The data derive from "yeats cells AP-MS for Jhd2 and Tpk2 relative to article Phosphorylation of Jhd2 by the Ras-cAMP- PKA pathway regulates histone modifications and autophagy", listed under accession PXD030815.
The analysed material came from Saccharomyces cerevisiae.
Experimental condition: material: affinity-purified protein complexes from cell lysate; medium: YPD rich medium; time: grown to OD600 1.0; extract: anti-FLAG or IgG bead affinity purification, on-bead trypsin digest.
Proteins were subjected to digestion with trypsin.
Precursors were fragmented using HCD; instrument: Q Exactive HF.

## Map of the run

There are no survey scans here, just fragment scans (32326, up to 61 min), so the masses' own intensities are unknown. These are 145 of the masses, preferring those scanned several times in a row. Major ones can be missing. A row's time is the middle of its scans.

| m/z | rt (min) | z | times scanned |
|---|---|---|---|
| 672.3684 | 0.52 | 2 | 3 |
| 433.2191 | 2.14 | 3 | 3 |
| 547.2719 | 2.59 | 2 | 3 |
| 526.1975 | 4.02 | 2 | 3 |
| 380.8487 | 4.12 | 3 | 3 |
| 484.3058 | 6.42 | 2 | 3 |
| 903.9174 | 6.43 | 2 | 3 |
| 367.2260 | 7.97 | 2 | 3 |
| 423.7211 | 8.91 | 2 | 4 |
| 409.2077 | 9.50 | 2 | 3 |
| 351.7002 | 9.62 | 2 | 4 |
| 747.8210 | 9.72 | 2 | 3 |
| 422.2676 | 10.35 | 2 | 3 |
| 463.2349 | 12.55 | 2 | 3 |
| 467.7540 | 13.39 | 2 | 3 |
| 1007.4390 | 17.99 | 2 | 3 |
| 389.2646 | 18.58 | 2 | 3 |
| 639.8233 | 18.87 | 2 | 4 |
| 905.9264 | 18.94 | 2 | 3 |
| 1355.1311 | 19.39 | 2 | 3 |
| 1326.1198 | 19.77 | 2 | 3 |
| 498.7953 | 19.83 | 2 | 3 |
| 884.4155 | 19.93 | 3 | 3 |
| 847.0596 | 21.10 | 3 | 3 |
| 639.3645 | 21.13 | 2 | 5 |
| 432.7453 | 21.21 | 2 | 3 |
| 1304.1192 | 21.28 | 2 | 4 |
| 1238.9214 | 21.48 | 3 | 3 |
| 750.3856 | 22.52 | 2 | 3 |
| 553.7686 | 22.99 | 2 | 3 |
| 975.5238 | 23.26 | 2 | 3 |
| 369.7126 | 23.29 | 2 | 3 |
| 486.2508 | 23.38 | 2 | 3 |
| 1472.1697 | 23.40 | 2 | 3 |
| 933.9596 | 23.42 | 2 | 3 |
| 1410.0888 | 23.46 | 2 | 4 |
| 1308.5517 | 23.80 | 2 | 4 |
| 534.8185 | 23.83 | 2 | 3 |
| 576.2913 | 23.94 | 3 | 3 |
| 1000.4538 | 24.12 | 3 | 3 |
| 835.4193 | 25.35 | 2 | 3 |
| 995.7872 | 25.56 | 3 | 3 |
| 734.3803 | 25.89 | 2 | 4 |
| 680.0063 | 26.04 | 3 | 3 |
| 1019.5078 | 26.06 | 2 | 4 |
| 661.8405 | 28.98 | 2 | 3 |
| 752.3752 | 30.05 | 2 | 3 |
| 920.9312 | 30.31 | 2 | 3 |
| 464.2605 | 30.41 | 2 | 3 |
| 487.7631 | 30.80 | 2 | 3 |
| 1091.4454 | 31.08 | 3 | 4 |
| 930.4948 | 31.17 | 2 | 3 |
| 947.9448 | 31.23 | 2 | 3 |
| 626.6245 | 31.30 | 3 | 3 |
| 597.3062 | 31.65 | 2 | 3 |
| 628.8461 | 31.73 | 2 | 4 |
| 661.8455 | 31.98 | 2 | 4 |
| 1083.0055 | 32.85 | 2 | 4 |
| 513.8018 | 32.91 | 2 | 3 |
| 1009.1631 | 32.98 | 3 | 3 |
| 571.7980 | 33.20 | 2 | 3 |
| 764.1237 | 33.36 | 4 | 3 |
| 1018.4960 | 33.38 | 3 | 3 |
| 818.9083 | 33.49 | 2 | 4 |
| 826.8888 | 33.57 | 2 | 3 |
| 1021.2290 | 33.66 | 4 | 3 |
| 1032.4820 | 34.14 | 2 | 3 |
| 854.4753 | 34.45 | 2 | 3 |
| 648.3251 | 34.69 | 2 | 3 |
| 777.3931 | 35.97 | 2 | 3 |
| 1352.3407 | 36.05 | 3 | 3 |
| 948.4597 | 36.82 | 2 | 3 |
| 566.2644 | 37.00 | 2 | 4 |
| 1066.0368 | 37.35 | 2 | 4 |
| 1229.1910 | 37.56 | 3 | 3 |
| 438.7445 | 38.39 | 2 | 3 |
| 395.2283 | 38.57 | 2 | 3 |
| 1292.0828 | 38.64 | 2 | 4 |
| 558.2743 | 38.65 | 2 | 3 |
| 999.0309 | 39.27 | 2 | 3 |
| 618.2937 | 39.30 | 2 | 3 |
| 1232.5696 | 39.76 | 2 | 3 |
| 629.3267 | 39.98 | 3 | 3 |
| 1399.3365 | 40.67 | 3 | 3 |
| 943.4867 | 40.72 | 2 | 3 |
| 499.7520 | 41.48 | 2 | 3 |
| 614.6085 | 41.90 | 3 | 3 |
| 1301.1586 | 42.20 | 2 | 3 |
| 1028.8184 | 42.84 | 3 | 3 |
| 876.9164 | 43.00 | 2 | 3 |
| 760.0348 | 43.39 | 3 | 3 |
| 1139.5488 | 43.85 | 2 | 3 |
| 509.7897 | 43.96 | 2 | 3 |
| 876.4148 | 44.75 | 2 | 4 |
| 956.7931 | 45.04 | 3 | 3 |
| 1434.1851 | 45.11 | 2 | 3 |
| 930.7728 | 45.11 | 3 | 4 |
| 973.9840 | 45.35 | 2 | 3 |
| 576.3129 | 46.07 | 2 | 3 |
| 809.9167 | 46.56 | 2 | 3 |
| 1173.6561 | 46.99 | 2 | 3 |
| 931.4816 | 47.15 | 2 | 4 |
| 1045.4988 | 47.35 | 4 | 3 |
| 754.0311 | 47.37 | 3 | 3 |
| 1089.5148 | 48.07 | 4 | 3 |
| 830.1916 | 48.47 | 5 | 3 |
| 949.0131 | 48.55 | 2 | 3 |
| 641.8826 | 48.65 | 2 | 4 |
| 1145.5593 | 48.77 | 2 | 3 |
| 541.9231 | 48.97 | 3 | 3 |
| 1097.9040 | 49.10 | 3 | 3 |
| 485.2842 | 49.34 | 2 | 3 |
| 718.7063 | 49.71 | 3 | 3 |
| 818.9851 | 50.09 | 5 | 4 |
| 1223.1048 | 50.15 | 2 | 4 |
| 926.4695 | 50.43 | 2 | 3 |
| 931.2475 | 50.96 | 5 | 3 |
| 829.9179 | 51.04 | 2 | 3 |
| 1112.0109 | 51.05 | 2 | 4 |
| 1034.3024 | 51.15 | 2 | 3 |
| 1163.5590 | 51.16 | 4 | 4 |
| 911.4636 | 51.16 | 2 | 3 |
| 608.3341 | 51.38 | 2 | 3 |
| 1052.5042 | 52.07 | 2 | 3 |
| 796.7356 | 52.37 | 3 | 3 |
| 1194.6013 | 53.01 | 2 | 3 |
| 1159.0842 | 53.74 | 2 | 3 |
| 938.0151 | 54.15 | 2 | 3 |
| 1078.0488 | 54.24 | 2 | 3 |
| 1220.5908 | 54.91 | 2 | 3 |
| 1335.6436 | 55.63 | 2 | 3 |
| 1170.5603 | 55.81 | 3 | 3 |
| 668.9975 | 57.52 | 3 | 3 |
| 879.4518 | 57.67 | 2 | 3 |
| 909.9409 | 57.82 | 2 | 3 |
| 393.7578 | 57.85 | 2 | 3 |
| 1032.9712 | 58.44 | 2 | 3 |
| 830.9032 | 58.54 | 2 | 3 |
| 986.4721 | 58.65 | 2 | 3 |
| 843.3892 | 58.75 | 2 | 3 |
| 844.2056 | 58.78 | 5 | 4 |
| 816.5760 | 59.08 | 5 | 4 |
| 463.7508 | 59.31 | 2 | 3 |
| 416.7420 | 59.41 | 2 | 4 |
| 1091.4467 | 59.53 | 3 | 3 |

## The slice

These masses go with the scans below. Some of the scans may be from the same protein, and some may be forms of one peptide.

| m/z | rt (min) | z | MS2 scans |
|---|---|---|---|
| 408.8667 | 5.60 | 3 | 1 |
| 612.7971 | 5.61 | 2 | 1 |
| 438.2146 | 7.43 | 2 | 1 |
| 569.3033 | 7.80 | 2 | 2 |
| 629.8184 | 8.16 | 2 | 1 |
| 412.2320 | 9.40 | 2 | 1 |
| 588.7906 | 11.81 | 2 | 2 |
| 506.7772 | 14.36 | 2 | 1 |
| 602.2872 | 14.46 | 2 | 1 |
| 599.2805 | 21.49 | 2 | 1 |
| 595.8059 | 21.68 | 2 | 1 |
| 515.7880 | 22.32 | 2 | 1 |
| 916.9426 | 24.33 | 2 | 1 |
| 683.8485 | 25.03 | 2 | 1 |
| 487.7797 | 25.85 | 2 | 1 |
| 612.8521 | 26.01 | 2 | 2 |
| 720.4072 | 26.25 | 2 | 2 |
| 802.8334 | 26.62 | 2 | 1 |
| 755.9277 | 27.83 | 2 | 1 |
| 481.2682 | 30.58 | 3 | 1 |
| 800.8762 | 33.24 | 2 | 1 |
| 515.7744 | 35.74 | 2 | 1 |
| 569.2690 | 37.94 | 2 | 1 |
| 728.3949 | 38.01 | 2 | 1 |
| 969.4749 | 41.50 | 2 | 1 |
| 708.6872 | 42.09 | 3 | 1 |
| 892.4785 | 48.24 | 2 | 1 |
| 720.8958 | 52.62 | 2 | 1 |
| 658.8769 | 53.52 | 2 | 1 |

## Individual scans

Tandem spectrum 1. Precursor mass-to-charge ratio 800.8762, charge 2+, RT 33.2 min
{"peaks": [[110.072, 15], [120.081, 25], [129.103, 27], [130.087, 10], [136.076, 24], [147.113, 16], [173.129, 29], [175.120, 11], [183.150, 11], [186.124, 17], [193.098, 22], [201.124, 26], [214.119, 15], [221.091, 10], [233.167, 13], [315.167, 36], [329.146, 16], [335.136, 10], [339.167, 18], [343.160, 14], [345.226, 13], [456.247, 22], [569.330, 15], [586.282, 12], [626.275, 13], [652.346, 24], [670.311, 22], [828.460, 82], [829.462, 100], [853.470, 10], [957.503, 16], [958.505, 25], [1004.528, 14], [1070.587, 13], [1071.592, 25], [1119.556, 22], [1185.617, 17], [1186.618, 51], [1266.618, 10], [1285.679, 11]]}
Possible identities: {"GYNFDTNTADELIK": "90%"}
Protein: Protein SSD1 (SSD1, P24276)
Fragment assignments: 129.103 is y1-H2O | 120.081 is imm F | 136.076 is imm Y | 193.098 is a2 | 1119.556 is y10 | 147.113 is y1 | 1004.528 is y9 | 1266.618 is y11 | 335.136 is b3 | 130.087 is y1-NH3 | 221.091 is b2

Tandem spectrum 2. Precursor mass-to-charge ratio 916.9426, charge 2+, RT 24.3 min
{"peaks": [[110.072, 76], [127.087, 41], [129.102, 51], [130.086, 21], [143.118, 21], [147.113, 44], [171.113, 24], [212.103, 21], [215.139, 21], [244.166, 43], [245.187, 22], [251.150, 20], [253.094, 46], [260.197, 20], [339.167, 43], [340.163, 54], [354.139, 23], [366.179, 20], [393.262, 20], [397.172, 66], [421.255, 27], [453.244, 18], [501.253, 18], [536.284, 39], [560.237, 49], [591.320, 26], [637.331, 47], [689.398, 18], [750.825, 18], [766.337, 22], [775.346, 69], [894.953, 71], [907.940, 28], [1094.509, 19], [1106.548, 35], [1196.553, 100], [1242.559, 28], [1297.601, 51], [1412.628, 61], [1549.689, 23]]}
Possible identities: {"AVIHDTPYTEDMEALK": "99%"}
Protein: Protein SSD1 (SSD1, P24276)
Fragment assignments: 1196.553 is y10 | 110.072 is imm H | 775.346 is y13 2+ | 1412.628 is y12 | 1297.601 is y11 | 129.102 is y1-H2O | 637.331 is b6 | 253.094 is internal HD | 147.113 is y1 | 536.284 is b5 | 1242.559 is b11 | 907.940 is parent-H2O 2+ | 421.255 is b4 | 591.320 is y5 | 171.113 is b2 | 354.139 is internal HDT | 1549.689 is y13 | 766.337 is y13-H2O 2+ | 130.086 is y1-NH3 | 143.118 is a2 | 260.197 is y2 | 393.262 is a4 | 251.150 is internal IH | 366.179 is internal IHD

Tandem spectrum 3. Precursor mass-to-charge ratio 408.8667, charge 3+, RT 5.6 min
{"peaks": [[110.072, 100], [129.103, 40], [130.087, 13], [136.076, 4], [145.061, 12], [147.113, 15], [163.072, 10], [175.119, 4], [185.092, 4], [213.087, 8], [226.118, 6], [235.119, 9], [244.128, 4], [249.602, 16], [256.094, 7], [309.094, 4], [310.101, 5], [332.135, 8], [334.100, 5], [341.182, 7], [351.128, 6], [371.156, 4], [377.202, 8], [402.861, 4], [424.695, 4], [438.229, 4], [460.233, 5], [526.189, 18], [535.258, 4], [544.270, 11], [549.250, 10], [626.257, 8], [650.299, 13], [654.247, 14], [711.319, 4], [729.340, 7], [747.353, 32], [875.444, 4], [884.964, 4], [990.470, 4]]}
Possible identities: {"HPDKPTGDTEK": "99%"}
Protein: Protein SIS1 (SIS1, P25294)
Fragment assignments: 110.072 is imm H | 129.103 is y1-H2O | 747.353 is y7 | 147.113 is y1 | 130.087 is y1-NH3 | 650.299 is y6 | 544.270 is y10 2+ | 549.250 is y5 | 235.119 is b2 | 332.135 is b3-H2O | 213.087 is internal PD | 377.202 is y3 | 729.340 is y7-H2O | 341.182 is internal PDK | 460.233 is b4-H2O | 535.258 is y10-H2O 2+ | 185.092 is internal PD-CO | 402.861 is parent-H2O 3+ | 244.128 is internal DK | 438.229 is y8 2+ | 424.695 is b8 2+ | 875.444 is y8 | 990.470 is y9 | 371.156 is internal PTGD

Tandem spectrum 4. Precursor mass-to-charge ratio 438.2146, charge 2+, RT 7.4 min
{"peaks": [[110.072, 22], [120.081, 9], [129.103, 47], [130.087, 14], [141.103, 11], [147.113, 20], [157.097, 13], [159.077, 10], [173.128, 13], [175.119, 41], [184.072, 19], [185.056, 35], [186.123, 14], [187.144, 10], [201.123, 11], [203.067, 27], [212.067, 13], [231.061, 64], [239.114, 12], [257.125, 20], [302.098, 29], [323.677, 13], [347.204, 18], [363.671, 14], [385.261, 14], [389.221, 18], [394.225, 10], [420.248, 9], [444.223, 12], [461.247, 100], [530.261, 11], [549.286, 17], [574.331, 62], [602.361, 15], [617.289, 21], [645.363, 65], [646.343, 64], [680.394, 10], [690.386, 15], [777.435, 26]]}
Possible identities: {"DDALNATR": "99%"}
Protein: Heat shock protein 60, mitochondrial (HSP60, P19882)
Fragment assignments: 461.247 is y4 | 645.363 is y6 | 231.061 is b2 | 574.331 is y5 | 175.119 is y1 | 302.098 is b3 | 203.067 is a2 | 347.204 is y3 | 444.223 is y4-NH3

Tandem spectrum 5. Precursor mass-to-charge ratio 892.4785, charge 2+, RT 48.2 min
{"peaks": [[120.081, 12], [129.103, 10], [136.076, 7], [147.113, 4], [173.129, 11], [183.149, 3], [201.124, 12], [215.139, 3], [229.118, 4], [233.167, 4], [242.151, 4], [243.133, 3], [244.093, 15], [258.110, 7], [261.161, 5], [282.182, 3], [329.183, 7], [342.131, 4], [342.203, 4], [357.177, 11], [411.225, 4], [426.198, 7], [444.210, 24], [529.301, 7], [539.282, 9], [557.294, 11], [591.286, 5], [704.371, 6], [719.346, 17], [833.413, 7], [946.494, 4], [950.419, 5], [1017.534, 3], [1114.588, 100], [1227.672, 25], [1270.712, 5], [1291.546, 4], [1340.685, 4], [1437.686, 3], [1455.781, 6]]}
Possible identities: {"SIQDILPALEISNQSR": "99%"}
Protein: Heat shock protein 60, mitochondrial (HSP60, P19882)
Fragment assignments: 1114.588 is y10 | 1227.672 is y11 | 444.210 is b4 | 244.093 is internal QD | 201.124 is b2 | 173.129 is a2 | 557.294 is b5 | 357.177 is internal IQD | 539.282 is b5-H2O | 329.183 is b3 | 426.198 is b4-H2O | 833.413 is y7 | 529.301 is a5 | 704.371 is y6 | 1455.781 is y13 | 591.286 is y5 | 242.151 is internal IQ | 946.494 is y8 | 411.225 is internal PALE | 229.118 is internal DI | 342.203 is internal DIL | 282.182 is internal LPA | 1017.534 is y9 | 243.133 is internal LE | 215.139 is internal LE-CO

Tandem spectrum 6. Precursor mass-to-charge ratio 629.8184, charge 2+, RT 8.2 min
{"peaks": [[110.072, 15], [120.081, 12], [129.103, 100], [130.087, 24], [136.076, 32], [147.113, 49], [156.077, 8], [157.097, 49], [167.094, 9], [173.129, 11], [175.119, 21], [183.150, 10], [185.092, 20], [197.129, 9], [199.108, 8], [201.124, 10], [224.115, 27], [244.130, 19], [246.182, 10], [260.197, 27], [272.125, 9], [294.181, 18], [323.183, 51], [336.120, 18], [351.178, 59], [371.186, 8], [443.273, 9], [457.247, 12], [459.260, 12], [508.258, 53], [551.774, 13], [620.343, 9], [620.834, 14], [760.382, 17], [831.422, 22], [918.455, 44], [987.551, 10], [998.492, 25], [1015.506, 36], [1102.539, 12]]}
Possible identities: {"GVSPSANEQELK": "99%"}
Protein: Protein SIS1 (SIS1, P25294)
Fragment assignments: 129.103 is a2 | 508.258 is y9 2+ | 147.113 is y1 | 157.097 is b2 | 918.455 is y8 | 1015.506 is y9 | 260.197 is y2 | 130.087 is y1-NH3 | 831.422 is y7 | 185.092 is internal SP | 244.130 is b3 | 760.382 is y6 | 551.774 is y10 2+ | 1102.539 is y10 | 272.125 is internal SPS

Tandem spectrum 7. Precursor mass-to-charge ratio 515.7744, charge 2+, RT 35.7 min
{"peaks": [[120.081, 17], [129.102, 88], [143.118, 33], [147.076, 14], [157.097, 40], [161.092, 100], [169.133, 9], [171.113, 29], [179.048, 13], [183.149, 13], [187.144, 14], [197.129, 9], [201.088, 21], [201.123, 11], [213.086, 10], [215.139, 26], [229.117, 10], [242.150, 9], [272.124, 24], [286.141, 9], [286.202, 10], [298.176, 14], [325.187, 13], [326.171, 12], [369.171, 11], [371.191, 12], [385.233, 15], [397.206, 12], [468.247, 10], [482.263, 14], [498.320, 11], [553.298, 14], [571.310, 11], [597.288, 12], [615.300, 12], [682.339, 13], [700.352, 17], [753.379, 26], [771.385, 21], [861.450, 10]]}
Possible identities: {"GVETLAEAVAA": "99%"}
Protein: Heat shock protein 60, mitochondrial (HSP60, P19882)
Fragment assignments: 161.092 is y2 | 129.102 is a2 | 157.097 is b2 | 143.118 is internal AV-CO | 171.113 is internal AV | 753.379 is b8-H2O | 215.139 is internal TL | 272.124 is internal AEA | 771.385 is b8 | 201.088 is internal AE | 700.352 is b7 | 482.263 is b5-H2O | 187.144 is internal TL-CO | 553.298 is b6-H2O | 682.339 is b7-H2O | 371.191 is internal AEAV | 201.123 is internal VE-CO | 571.310 is b6 | 229.117 is internal VE | 286.141 is b3 | 242.150 is y3-H2O | 197.129 is internal TL-H2O

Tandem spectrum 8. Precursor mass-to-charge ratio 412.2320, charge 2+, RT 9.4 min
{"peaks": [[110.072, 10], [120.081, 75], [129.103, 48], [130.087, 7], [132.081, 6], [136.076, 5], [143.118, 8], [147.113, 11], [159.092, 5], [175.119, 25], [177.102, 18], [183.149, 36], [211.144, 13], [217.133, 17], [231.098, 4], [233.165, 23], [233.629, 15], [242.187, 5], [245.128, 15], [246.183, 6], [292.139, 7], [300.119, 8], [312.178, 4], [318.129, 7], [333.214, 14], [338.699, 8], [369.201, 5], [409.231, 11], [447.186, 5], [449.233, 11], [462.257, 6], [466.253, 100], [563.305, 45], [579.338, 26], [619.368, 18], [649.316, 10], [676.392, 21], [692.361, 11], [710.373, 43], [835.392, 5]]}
Possible identities: {"IFTESVK": "99%"}
Protein: Heat shock protein 60, mitochondrial (HSP60, P19882)
Fragment assignments: 120.081 is imm F | 129.103 is y1-H2O | 563.305 is y5 | 710.373 is y6 | 233.165 is a2 | 333.214 is y3 | 147.113 is y1 | 692.361 is y6-H2O | 300.119 is internal TES-H2O | 130.087 is y1-NH3 | 318.129 is internal TES | 246.183 is y2 | 462.257 is y4

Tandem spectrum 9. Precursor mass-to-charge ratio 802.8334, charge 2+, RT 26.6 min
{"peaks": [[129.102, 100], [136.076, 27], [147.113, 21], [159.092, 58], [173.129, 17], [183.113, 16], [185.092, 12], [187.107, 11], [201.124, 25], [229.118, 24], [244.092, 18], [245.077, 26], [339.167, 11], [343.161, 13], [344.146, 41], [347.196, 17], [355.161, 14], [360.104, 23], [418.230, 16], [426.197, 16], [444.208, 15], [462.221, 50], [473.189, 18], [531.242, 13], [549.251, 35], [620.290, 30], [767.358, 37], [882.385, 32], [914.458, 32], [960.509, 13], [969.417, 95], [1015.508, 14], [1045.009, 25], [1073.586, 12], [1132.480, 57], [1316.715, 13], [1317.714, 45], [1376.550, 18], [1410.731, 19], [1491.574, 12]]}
Possible identities: {"LDDEYSDFASDAEK": "99%"}
Protein: Heat shock protein homolog SSE2 (SSE2, P32590)
Fragment assignments: 129.102 is y1-H2O | 969.417 is y9 | 1132.480 is y10 | 462.221 is y4 | 344.146 is b3 | 767.358 is y7 | 549.251 is y5 | 882.385 is y8 | 620.290 is y6 | 136.076 is imm Y | 245.077 is internal DE | 201.124 is a2 | 229.118 is b2 | 360.104 is internal DDE | 147.113 is y1 | 1376.550 is y12 | 473.189 is b4 | 347.196 is y3 | 444.208 is y4-H2O | 531.242 is y5-H2O | 1491.574 is y13

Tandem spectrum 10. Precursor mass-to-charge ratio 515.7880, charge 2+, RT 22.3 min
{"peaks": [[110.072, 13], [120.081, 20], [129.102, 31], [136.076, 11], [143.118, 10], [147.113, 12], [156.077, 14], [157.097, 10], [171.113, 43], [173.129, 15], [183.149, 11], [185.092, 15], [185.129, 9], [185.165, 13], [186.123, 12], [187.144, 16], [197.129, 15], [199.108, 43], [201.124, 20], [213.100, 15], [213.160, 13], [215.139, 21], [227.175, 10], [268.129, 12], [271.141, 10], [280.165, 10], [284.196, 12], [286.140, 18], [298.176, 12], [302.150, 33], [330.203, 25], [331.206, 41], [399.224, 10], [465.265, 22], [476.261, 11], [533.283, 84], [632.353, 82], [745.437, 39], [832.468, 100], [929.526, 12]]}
Possible identities: {"TPSLVGFGPR": "99%"}
Protein: Heat shock protein homolog SSE2 (SSE2, P32590)
Fragment assignments: 832.468 is y8 | 533.283 is y5 | 632.353 is y6 | 199.108 is b2 | 171.113 is a2 | 745.437 is y7 | 302.150 is internal FGP | 129.102 is internal VG-CO | 465.265 is y9 2+ | 201.124 is internal SL | 120.081 is imm F | 286.140 is b3 | 173.129 is internal SL-CO | 185.092 is internal PS | 185.165 is internal LV-CO | 213.160 is internal LV | 298.176 is internal PSL | 929.526 is y9 | 268.129 is b3-H2O | 476.261 is y4 | 280.165 is internal PSL-H2O | 157.097 is internal VG | 399.224 is b4

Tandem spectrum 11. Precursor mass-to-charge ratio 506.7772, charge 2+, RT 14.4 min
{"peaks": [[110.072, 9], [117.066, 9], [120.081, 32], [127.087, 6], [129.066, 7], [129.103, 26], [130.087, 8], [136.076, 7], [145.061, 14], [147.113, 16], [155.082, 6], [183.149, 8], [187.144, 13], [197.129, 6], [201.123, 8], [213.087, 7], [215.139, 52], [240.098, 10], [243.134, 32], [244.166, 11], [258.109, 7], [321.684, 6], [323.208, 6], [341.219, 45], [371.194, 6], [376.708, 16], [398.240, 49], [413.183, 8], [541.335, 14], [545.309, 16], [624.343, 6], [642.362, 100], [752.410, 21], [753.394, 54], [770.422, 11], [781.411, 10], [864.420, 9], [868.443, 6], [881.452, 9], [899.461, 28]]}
Possible identities: {"IEQPFGPPK": "99%"}
Protein: Heat shock protein 60, mitochondrial (HSP60, P19882)
Fragment assignments: 642.362 is y6 | 753.394 is y7-NH3 | 215.139 is a2 | 398.240 is y4 | 341.219 is y3 | 120.081 is imm F | 243.134 is b2 | 899.461 is y8 | 129.103 is y1-H2O | 545.309 is y5 | 147.113 is y1 | 244.166 is y2 | 770.422 is y7 | 240.098 is internal EQ-H2O | 881.452 is y8-H2O | 130.087 is y1-NH3 | 258.109 is internal EQ | 127.087 is internal GP-CO | 323.208 is y3-H2O | 155.082 is internal GP | 371.194 is b3 | 321.684 is y6 2+

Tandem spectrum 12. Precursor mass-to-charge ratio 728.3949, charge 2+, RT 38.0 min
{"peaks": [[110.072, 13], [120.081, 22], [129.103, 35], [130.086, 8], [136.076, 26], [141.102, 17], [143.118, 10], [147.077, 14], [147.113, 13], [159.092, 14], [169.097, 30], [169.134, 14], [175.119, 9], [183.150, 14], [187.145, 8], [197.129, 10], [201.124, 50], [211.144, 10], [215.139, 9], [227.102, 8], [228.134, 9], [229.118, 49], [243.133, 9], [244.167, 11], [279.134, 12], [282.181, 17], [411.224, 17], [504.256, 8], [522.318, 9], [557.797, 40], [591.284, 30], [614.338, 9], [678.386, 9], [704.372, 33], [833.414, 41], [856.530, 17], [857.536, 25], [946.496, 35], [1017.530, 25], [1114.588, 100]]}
Compared with scan 5, this peptide measures about 328.17 Da lighter. Shared peaks include scan 5's y5, y6, y7, y8, y9 and y10.
Possible identities: {"DILPALEISNQSR": "99%"}
Protein: Heat shock protein 60, mitochondrial (HSP60, P19882)
Fragment assignments: 1114.588 is y10 | 201.124 is a2 | 229.118 is b2 | 833.414 is y7 | 557.797 is y10 2+ | 946.496 is y8 | 704.372 is y6 | 591.284 is y5 | 169.097 is internal PA | 1017.530 is y9 | 282.181 is internal LPA | 141.102 is internal PA-CO | 411.224 is internal PALE | 183.150 is internal LP-CO | 211.144 is internal LP | 175.119 is y1 | 614.338 is y11 2+ | 215.139 is internal LE-CO | 243.133 is internal LE | 504.256 is y4

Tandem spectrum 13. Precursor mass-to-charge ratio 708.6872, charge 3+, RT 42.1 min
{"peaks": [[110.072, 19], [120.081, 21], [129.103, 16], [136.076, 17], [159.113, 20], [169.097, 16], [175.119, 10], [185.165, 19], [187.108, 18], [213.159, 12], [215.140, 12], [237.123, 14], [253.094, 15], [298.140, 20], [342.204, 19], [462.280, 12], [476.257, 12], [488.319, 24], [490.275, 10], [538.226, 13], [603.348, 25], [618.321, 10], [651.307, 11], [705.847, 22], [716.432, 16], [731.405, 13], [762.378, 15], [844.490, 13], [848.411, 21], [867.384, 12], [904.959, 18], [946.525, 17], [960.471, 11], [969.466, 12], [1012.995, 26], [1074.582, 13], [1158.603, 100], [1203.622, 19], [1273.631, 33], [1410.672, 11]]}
Possible identities: {"VSELGDIHDPDTEIDSILR": "99%"}
Protein: Protein SSD1 (SSD1, P24276)
Fragment assignments: 1158.603 is y10 | 1273.631 is y11 | 1012.995 is y18 2+ | 603.348 is y5 | 488.319 is y4 | 705.847 is y12 2+ | 848.411 is y15 2+ | 298.140 is b3-H2O | 159.113 is a2 | 110.072 is imm H | 904.959 is y16 2+ | 187.108 is b2 | 946.525 is y8 | 716.432 is y6 | 169.097 is b2-H2O | 253.094 is internal HD | 960.471 is y17-H2O 2+ | 175.119 is y1

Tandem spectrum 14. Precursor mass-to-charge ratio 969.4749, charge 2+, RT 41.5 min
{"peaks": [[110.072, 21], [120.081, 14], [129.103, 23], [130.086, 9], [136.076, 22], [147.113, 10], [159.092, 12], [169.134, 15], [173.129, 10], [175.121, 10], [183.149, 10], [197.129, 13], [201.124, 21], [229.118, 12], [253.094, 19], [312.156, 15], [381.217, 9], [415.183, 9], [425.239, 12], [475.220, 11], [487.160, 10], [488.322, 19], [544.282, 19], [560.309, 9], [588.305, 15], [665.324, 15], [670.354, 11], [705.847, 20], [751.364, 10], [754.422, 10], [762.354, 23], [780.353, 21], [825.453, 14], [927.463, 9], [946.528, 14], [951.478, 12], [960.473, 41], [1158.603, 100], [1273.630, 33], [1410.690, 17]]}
Against scan 13, the neutral mass is about 186.10 Da lighter. Shared peaks include scan 13's y1, y4, y8, y10, y11 and y12 2+.
Possible identities: {"ELGDIHDPDTEIDSILR": "90%"}
Protein: Protein SSD1 (SSD1, P24276)
Fragment assignments: 1158.603 is y10 | 960.473 is parent-H2O 2+ | 1273.630 is y11 | 780.353 is b7 | 110.072 is imm H | 201.124 is internal SI | 705.847 is y12 2+ | 488.322 is y4 | 253.094 is internal HD | 1410.690 is y12 | 665.324 is b6 | 946.528 is y8 | 229.118 is internal DI | 173.129 is internal SI-CO | 175.121 is y1 | 415.183 is b4

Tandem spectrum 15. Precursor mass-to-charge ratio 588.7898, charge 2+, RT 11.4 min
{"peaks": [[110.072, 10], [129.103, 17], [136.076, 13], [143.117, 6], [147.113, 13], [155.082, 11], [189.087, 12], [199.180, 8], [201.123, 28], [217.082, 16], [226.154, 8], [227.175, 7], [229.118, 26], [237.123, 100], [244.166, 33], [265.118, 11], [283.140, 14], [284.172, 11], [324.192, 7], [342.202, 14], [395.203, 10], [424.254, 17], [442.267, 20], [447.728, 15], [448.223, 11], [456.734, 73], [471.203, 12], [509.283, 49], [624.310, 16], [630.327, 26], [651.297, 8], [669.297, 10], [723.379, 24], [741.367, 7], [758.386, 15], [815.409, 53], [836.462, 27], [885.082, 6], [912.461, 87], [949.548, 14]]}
Possible identities: {"TYPGQGMPTPK": "99%"}
Protein: Protein SIS1 (SIS1, P25294)
Fragment assignments: 237.123 is a2 | 912.461 is y9 | 456.734 is y9 2+ | 815.409 is y8 | 244.166 is y2 | 630.327 is y6 | 442.267 is y4 | 424.254 is y4-H2O | 129.103 is y1-H2O | 447.728 is y9-H2O 2+ | 758.386 is y7 | 283.140 is internal PGQ | 147.113 is y1 | 136.076 is imm Y | 471.203 is internal PGQGM | 155.082 is internal PG | 448.223 is y9-NH3 2+ | 265.118 is b2 | 226.154 is y2-H2O | 741.367 is y7-NH3

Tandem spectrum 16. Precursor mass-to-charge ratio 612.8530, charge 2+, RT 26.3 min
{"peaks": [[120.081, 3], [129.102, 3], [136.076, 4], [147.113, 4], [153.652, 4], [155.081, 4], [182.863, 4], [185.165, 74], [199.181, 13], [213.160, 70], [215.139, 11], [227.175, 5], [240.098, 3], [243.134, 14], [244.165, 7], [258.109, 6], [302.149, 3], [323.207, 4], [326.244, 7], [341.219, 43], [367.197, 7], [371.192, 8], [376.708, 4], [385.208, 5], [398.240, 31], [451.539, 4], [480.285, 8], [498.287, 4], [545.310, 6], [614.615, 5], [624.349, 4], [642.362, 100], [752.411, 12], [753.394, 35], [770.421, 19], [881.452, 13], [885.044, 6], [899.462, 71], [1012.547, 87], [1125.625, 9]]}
Compared with scan 11, the neutral mass is about 212.15 Da heavier. The peaks in common include that scan's y1, y2, y3, y4, y5, y6, y7 and y8.
Possible identities: {"VLIEQPFGPPK": "99%"}
Protein: Heat shock protein 60, mitochondrial (HSP60, P19882)
Fragment assignments: 642.362 is y6 | 1012.547 is y9 | 185.165 is a2 | 899.462 is y8 | 213.160 is b2 | 341.219 is y3 | 753.394 is y7-NH3 | 398.240 is y4 | 770.421 is y7 | 243.134 is internal IE | 881.452 is y8-H2O | 199.181 is internal LI-CO | 215.139 is internal IE-CO | 1125.625 is y10 | 371.192 is internal IEQ | 244.165 is y2 | 326.244 is b3 | 258.109 is internal EQ | 545.310 is y5 | 227.175 is internal LI | 147.113 is y1 | 323.207 is y3-H2O | 155.081 is internal GP | 120.081 is imm F | 240.098 is internal EQ-H2O | 302.149 is internal PFG | 129.102 is y1-H2O

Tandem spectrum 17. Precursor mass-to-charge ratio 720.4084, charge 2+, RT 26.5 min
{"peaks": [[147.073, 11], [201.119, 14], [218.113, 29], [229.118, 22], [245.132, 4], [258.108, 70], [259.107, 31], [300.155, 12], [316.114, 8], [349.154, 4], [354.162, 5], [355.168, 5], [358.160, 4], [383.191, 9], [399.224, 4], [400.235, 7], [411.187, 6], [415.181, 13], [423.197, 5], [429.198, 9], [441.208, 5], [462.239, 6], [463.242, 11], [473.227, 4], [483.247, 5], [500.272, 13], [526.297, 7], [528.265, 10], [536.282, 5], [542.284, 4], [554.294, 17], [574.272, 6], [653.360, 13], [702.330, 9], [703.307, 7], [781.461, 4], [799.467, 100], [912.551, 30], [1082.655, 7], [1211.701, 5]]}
Possible identities: {"VEEGILPGGGTALVK": "90%"}
Protein: Heat shock protein 60, mitochondrial (HSP60, P19882)
Fragment assignments: 799.467 is y9 | 912.551 is y10 | 229.118 is b2 | 415.181 is b4 | 500.272 is a5 | 300.155 is internal EGI | 528.265 is b5 | 429.198 is internal EEGI | 316.114 is internal EEG | 1082.655 is y12 | 400.235 is y9 2+ | 441.208 is internal PGGGTA | 1211.701 is y13 | 358.160 is b3 | 781.461 is y9-H2O

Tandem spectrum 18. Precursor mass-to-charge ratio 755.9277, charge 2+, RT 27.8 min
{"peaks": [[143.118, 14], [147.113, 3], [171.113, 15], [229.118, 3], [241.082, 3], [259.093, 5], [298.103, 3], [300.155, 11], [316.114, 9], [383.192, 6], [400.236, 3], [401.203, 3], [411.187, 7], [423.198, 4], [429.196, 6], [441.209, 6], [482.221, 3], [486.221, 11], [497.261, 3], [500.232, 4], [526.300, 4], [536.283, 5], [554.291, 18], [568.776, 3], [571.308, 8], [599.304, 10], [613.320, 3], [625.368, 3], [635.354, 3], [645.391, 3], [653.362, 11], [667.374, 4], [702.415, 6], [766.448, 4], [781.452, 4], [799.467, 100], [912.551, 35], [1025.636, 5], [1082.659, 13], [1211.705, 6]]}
Against scan 17, the neutral mass is about 71.04 Da heavier. Recurring here: that scan's y9, y9 2+, y10, y12 and y13. Moved by the same mass: scan 17's b2 to 300.155 (b3 here), b3 to 429.196 (b4 here), b4 to 486.221 (b5 here), b5 to 599.304 (b6 here).
Possible identities: {"AVEEGILPGGGTALVK": "99%"}
Protein: Heat shock protein 60, mitochondrial (HSP60, P19882)
Fragment assignments: 799.467 is y9 | 912.551 is y10 | 171.113 is b2 | 143.118 is a2 | 1082.659 is y12 | 300.155 is b3 | 486.221 is b5 | 599.304 is b6 | 316.114 is internal EEG | 571.308 is a6 | 411.187 is b4-H2O | 429.196 is b4 | 441.209 is internal PGGGTA | 702.415 is y8 | 1211.705 is y13 | 259.093 is internal EE | 1025.636 is y11 | 781.452 is y9-H2O | 401.203 is a4 | 298.103 is internal EEG-H2O | 400.236 is y9 2+ | 645.391 is y7 | 241.082 is internal EE-H2O | 147.113 is y1 | 229.118 is internal VE

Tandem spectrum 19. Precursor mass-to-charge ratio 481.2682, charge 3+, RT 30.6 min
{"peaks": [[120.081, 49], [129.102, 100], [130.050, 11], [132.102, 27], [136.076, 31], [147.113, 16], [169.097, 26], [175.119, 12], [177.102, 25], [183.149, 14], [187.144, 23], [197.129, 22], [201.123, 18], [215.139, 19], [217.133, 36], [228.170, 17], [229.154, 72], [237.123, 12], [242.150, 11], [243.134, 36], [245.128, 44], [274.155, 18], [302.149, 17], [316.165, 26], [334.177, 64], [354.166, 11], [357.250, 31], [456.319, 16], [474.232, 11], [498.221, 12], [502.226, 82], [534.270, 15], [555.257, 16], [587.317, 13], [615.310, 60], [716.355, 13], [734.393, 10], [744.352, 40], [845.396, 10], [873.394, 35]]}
Possible identities: not identified

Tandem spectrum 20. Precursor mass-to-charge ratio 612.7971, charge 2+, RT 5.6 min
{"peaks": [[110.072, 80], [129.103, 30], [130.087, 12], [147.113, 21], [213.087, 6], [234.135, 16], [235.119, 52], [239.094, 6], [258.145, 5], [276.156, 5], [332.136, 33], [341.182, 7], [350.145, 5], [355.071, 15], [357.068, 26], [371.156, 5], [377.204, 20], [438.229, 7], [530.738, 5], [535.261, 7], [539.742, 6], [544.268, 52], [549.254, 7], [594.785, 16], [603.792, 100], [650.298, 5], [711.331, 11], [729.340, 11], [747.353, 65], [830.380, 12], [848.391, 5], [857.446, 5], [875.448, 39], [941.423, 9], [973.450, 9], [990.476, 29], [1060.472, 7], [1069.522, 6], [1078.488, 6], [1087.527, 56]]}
Same neutral mass as scan 3, at another charge and at about the same time. Shared peaks include scan 3's y3, y5, y6, y7, y8, y8 2+, y9 and y10 2+.
Possible identities: {"HPDKPTGDTEK": "99%"}
Protein: Protein SIS1 (SIS1, P25294)
Fragment assignments: 603.792 is parent-H2O 2+ | 110.072 is imm H | 747.353 is y7 | 1087.527 is y10 | 235.119 is b2 | 544.268 is y10 2+ | 875.448 is y8 | 332.136 is b3-H2O | 129.103 is y1-H2O | 990.476 is y9 | 147.113 is y1 | 377.204 is y3 | 830.380 is b8-H2O | 130.087 is y1-NH3 | 729.340 is y7-H2O | 973.450 is y9-NH3 | 438.229 is y8 2+ | 341.182 is internal PDK | 549.254 is y5 | 1060.472 is b10-H2O | 535.261 is y10-H2O 2+ | 213.087 is internal PD | 1078.488 is b10 | 1069.522 is y10-H2O | 539.742 is b10 2+ | 258.145 is y2-H2O | 350.145 is b3 | 371.156 is internal PTGD | 530.738 is b10-H2O 2+ | 276.156 is y2 | 848.391 is b8 | 650.298 is y6

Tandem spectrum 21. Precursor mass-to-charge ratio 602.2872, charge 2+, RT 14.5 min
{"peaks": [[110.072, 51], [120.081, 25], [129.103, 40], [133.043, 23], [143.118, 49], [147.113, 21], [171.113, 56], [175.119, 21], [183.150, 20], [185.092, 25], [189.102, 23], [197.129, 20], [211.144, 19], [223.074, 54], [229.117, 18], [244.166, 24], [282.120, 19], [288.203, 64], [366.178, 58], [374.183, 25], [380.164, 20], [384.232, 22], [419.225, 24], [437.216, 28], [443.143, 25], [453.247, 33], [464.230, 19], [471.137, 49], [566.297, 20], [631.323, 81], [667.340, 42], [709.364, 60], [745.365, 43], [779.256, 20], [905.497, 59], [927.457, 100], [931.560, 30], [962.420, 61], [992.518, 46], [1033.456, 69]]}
Possible identities: {"VAAGC(cam)NPMDLR": "90%"}
Protein: Heat shock protein 60, mitochondrial (HSP60, P19882)
Fragment assignments: 631.323 is y5 | 1033.456 is y9 | 288.203 is y2 | 962.420 is y8 | 171.113 is b2 | 143.118 is a2 | 745.365 is y6 | 133.043 is imm C(cam) | 175.119 is y1

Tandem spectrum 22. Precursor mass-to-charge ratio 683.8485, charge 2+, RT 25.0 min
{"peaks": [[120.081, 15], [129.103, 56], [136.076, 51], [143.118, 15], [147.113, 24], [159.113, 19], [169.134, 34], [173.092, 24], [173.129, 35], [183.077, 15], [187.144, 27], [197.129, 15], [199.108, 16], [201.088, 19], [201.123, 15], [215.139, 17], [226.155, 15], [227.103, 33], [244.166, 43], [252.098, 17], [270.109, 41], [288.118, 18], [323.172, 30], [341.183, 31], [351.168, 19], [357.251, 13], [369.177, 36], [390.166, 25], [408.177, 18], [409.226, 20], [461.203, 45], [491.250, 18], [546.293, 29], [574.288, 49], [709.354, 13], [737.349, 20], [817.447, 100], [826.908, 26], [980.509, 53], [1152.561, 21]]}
Possible identities: {"EASVYPEYALPK": "99%"}
Protein: Small ribosomal subunit protein eS26A (RPS26A, P39938) (or a close relative)
Fragment assignments: 817.447 is y7 | 129.103 is y1-H2O | 980.509 is y8 | 136.076 is imm Y | 574.288 is internal PEYAL | 461.203 is internal PEYA | 244.166 is y2 | 270.109 is b3-H2O | 369.177 is b4-H2O | 227.103 is internal PE | 390.166 is internal YPE | 173.092 is a2 | 147.113 is y1 | 409.226 is y7 2+ | 201.088 is b2 | 288.118 is b3 | 199.108 is internal PE-CO | 183.077 is b2-H2O | 226.155 is y2-H2O | 357.251 is y3

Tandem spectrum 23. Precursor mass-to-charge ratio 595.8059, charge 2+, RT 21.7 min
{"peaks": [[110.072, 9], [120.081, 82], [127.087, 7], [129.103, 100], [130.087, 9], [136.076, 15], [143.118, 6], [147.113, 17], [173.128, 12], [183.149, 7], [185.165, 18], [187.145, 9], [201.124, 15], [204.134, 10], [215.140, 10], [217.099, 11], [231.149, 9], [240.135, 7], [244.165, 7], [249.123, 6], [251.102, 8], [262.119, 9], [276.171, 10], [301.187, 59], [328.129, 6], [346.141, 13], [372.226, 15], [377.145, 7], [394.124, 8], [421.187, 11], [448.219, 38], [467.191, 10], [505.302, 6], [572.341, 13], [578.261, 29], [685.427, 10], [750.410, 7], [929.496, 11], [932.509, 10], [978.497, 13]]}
Possible identities: {"FNDELSLAPGK": "99%"}
Protein: Protein SSD1 (SSD1, P24276)
Fragment assignments: 129.103 is y1-H2O | 120.081 is imm F | 301.187 is y3 | 147.113 is y1 | 372.226 is y4 | 572.341 is y6 | 929.496 is y9 | 204.134 is y2 | 685.427 is y7 | 262.119 is b2 | 130.087 is y1-NH3 | 377.145 is b3

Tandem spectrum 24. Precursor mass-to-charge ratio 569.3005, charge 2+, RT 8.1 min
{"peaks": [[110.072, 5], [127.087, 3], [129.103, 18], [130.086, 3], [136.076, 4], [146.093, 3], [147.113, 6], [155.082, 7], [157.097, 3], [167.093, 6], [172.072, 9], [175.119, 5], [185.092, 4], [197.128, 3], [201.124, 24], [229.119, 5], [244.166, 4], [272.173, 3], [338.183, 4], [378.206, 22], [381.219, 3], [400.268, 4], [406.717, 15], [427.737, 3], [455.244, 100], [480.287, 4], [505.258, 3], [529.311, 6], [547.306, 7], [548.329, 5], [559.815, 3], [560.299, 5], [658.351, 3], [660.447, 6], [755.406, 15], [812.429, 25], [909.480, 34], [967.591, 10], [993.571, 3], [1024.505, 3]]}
Possible identities: {"DLPGPEEKPR": "99%"}
Protein: Heat shock protein homolog SSE2 (SSE2, P32590)
Fragment assignments: 455.244 is y8 2+ | 909.480 is y8 | 812.429 is y7 | 201.124 is a2 | 378.206 is y6 2+ | 755.406 is y6 | 406.717 is y7 2+ | 155.082 is internal PG | 529.311 is y4 | 560.299 is parent-H2O 2+ | 175.119 is y1 | 229.119 is b2 | 400.268 is y3 | 658.351 is y5 | 127.087 is internal PG-CO | 272.173 is y2

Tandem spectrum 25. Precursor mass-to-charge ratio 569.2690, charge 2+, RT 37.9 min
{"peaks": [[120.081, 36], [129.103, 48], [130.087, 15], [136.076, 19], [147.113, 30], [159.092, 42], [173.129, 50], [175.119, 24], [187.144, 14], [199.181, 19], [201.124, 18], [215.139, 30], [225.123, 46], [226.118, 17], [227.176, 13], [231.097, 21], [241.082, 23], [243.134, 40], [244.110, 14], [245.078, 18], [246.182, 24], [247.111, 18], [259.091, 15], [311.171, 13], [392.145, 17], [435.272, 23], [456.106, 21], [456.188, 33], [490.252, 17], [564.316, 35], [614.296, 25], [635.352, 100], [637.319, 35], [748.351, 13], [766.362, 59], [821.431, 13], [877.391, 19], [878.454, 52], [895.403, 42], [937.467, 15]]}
Possible identities: {"(ac)-SLEEFDEVK": "99%"}
Protein: Nuclear cap-binding protein subunit 2 (CBC2, Q08920)
Fragment assignments: 766.362 is y6 | 129.103 is y1-H2O | 225.123 is b2-H2O | 895.403 is y7 | 243.134 is b2 | 120.081 is imm F | 637.319 is y5 | 147.113 is y1 | 215.139 is a2 | 246.182 is y2 | 877.391 is y7-H2O | 392.145 is internal EFD | 490.252 is y4 | 130.087 is y1-NH3 | 748.351 is y6-H2O

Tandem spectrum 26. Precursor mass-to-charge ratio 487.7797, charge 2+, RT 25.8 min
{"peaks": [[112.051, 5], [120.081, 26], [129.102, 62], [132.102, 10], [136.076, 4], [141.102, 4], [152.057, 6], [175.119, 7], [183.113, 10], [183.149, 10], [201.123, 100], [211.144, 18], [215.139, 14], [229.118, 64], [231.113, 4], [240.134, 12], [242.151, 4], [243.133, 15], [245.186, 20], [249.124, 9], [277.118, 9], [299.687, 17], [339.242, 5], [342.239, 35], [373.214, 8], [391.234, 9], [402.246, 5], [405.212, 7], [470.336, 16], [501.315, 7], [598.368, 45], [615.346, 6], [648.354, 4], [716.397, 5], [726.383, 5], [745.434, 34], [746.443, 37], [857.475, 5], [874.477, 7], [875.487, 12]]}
Possible identities: {"VEFEKPLL": "99%"}
Protein: Heat shock protein 60, mitochondrial (HSP60, P19882)
Fragment assignments: 201.123 is a2 | 229.118 is b2 | 746.443 is y6 | 342.239 is y3 | 120.081 is imm F | 245.186 is y2 | 211.144 is internal PL | 470.336 is y4 | 875.487 is y7 | 132.102 is y1 | 183.149 is internal PL-CO | 277.118 is internal EF | 249.124 is internal EF-CO | 405.212 is internal FEK | 857.475 is y7-H2O | 339.242 is internal KPL

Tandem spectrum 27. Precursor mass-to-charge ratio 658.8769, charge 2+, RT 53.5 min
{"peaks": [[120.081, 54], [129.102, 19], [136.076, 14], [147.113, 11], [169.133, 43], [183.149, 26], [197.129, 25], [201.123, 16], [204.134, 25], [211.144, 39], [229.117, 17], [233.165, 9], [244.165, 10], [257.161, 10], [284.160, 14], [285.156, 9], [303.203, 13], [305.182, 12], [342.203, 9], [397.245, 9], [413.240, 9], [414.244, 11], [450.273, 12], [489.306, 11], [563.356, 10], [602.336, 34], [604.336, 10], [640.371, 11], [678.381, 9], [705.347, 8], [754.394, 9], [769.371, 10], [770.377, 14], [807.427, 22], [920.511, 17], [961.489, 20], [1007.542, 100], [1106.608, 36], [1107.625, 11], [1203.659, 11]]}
Possible identities: {"LPVSLEDLFVGK": "99%"}
Protein: Protein SIS1 (SIS1, P25294)
Fragment assignments: 1007.542 is y9 | 120.081 is imm F | 169.133 is internal PV-CO | 211.144 is b2 | 1106.608 is y10 | 602.336 is y11 2+ | 183.149 is a2 | 204.134 is y2 | 197.129 is internal PV | 807.427 is y7 | 129.102 is y1-H2O | 229.117 is internal DL | 920.511 is y8 | 201.123 is internal SL | 284.160 is internal PVS | 303.203 is y3 | 450.273 is y4 | 147.113 is y1 | 1203.659 is y11 | 563.356 is y5 | 397.245 is b4 | 754.394 is b7 | 678.381 is y6

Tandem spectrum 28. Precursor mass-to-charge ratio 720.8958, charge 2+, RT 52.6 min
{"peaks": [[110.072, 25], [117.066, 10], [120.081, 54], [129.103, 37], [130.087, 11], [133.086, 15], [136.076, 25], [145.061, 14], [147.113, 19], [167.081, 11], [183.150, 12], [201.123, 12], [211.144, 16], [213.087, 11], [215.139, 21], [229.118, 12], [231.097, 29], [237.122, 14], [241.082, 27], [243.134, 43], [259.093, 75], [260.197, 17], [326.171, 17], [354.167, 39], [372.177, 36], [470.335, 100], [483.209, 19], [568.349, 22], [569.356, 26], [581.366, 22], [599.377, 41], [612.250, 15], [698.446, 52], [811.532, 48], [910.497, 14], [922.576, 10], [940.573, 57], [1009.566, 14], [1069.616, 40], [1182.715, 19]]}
Possible identities: {"EELEELVEPLLK": "99%"}
Protein: Heat shock protein homolog SSE2 (SSE2, P32590)
Fragment assignments: 470.335 is y4 | 259.093 is b2 | 940.573 is y8 | 698.446 is y6 | 811.532 is y7 | 243.134 is internal EL | 599.377 is y5 | 1069.616 is y9 | 354.167 is b3-H2O | 129.103 is y1-H2O | 372.177 is b3 | 231.097 is a2 | 241.082 is b2-H2O | 581.366 is y5-H2O | 215.139 is internal EL-CO | 147.113 is y1 | 483.209 is b4-H2O | 260.197 is y2 | 326.171 is internal VEP | 211.144 is internal PL | 612.250 is b5-H2O | 201.123 is internal VE-CO | 183.150 is internal PL-CO | 229.118 is internal VE | 130.087 is y1-NH3

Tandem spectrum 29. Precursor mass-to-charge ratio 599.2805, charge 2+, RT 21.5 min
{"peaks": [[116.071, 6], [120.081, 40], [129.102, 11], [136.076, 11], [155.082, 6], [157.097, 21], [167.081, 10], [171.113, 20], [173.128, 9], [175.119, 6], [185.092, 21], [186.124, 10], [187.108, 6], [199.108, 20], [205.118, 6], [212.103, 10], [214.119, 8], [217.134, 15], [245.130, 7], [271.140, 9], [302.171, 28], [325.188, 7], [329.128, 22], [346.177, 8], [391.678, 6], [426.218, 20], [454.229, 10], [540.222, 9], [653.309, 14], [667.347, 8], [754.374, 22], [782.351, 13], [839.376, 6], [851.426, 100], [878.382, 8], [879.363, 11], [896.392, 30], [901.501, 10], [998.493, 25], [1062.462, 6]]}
Possible identities: {"C(cam)PAPNLEGGPSV": "99%"}
Fragment assignments: 851.426 is y9-H2O | 896.392 is b9 | 302.171 is y3 | 754.374 is y8-H2O | 329.128 is b3 | 157.097 is internal PS-CO | 185.092 is internal PS | 653.309 is b6 | 782.351 is b7 | 879.363 is b9-NH3 | 454.229 is internal PNLE | 167.081 is internal PS-H2O | 212.103 is internal PN | 540.222 is b5 | 878.382 is b9-H2O | 325.188 is internal PNL | 1062.462 is b11-H2O | 839.376 is b8 | 187.108 is y2-H2O | 205.118 is y2 | 155.082 is internal GP

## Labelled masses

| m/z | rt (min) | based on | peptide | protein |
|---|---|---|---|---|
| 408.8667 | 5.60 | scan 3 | HPDKPTGDTEK | SIS1 |
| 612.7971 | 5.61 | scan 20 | HPDKPTGDTEK | SIS1 |
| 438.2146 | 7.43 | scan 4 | DDALNATR | HSP60 |
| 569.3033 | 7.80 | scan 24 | DLPGPEEKPR | SSE2 |
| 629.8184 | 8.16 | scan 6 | GVSPSANEQELK | SIS1 |
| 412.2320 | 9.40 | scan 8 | IFTESVK | HSP60 |
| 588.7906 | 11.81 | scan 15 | TYPGQGMPTPK | SIS1 |
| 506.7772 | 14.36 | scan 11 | IEQPFGPPK | HSP60 |
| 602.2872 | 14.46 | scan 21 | VAAGC(cam)NPMDLR | HSP60 |
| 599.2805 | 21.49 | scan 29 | C(cam)PAPNLEGGPSV | - |
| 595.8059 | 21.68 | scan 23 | FNDELSLAPGK | SSD1 |
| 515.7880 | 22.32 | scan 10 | TPSLVGFGPR | SSE2 |
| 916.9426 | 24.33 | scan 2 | AVIHDTPYTEDMEALK | SSD1 |
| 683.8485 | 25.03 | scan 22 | EASVYPEYALPK | RPS26A (or a close relative) |
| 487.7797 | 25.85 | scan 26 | VEFEKPLL | HSP60 |
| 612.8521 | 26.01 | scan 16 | VLIEQPFGPPK | HSP60 |
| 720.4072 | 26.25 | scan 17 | VEEGILPGGGTALVK | HSP60 |
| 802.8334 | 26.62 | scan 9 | LDDEYSDFASDAEK | SSE2 |
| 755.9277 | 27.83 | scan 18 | AVEEGILPGGGTALVK | HSP60 |
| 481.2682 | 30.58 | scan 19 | unknown | - |
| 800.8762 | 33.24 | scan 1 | GYNFDTNTADELIK | SSD1 |
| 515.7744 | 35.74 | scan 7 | GVETLAEAVAA | HSP60 |
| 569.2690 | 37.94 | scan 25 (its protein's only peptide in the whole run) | (ac)-SLEEFDEVK | CBC2 (rests on one peptide) |
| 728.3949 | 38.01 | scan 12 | DILPALEISNQSR | HSP60 |
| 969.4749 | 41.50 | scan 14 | ELGDIHDPDTEIDSILR | SSD1 |
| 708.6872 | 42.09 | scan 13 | VSELGDIHDPDTEIDSILR | SSD1 |
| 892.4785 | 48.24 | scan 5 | SIQDILPALEISNQSR | HSP60 |
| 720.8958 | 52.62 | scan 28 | EELEELVEPLLK | SSE2 |
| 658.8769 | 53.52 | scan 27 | LPVSLEDLFVGK | SIS1 |

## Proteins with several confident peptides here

- Scans 1, 2, 13, 14 and 23: 5 peptides of Protein SSD1 (SSD1, P24276). These scans cover residues 636-654, 768-778, 930-943 and 1012-1027 of its 1250 residues.
- Scans 3, 6, 15, 20 and 27: 4 peptides of Protein SIS1 (SIS1, P25294). These scans cover residues 12-23, 34-44, 186-197 and 310-320 of its 352 residues.
- Scans 4, 5, 7, 8, 11, 12, 16, 17, 18, 21 and 26: 11 peptides of Heat shock protein 60, mitochondrial (HSP60, P19882). These scans cover residues 40-50, 59-69, 120-126, 128-138, 234-241, 250-265, 419-426 and 428-443 of its 572 residues.
- Scans 9, 10, 24 and 28: 4 peptides of Heat shock protein homolog SSE2 (SSE2, P32590). These scans cover residues 36-45, 188-197, 304-315 and 585-598 of its 693 residues.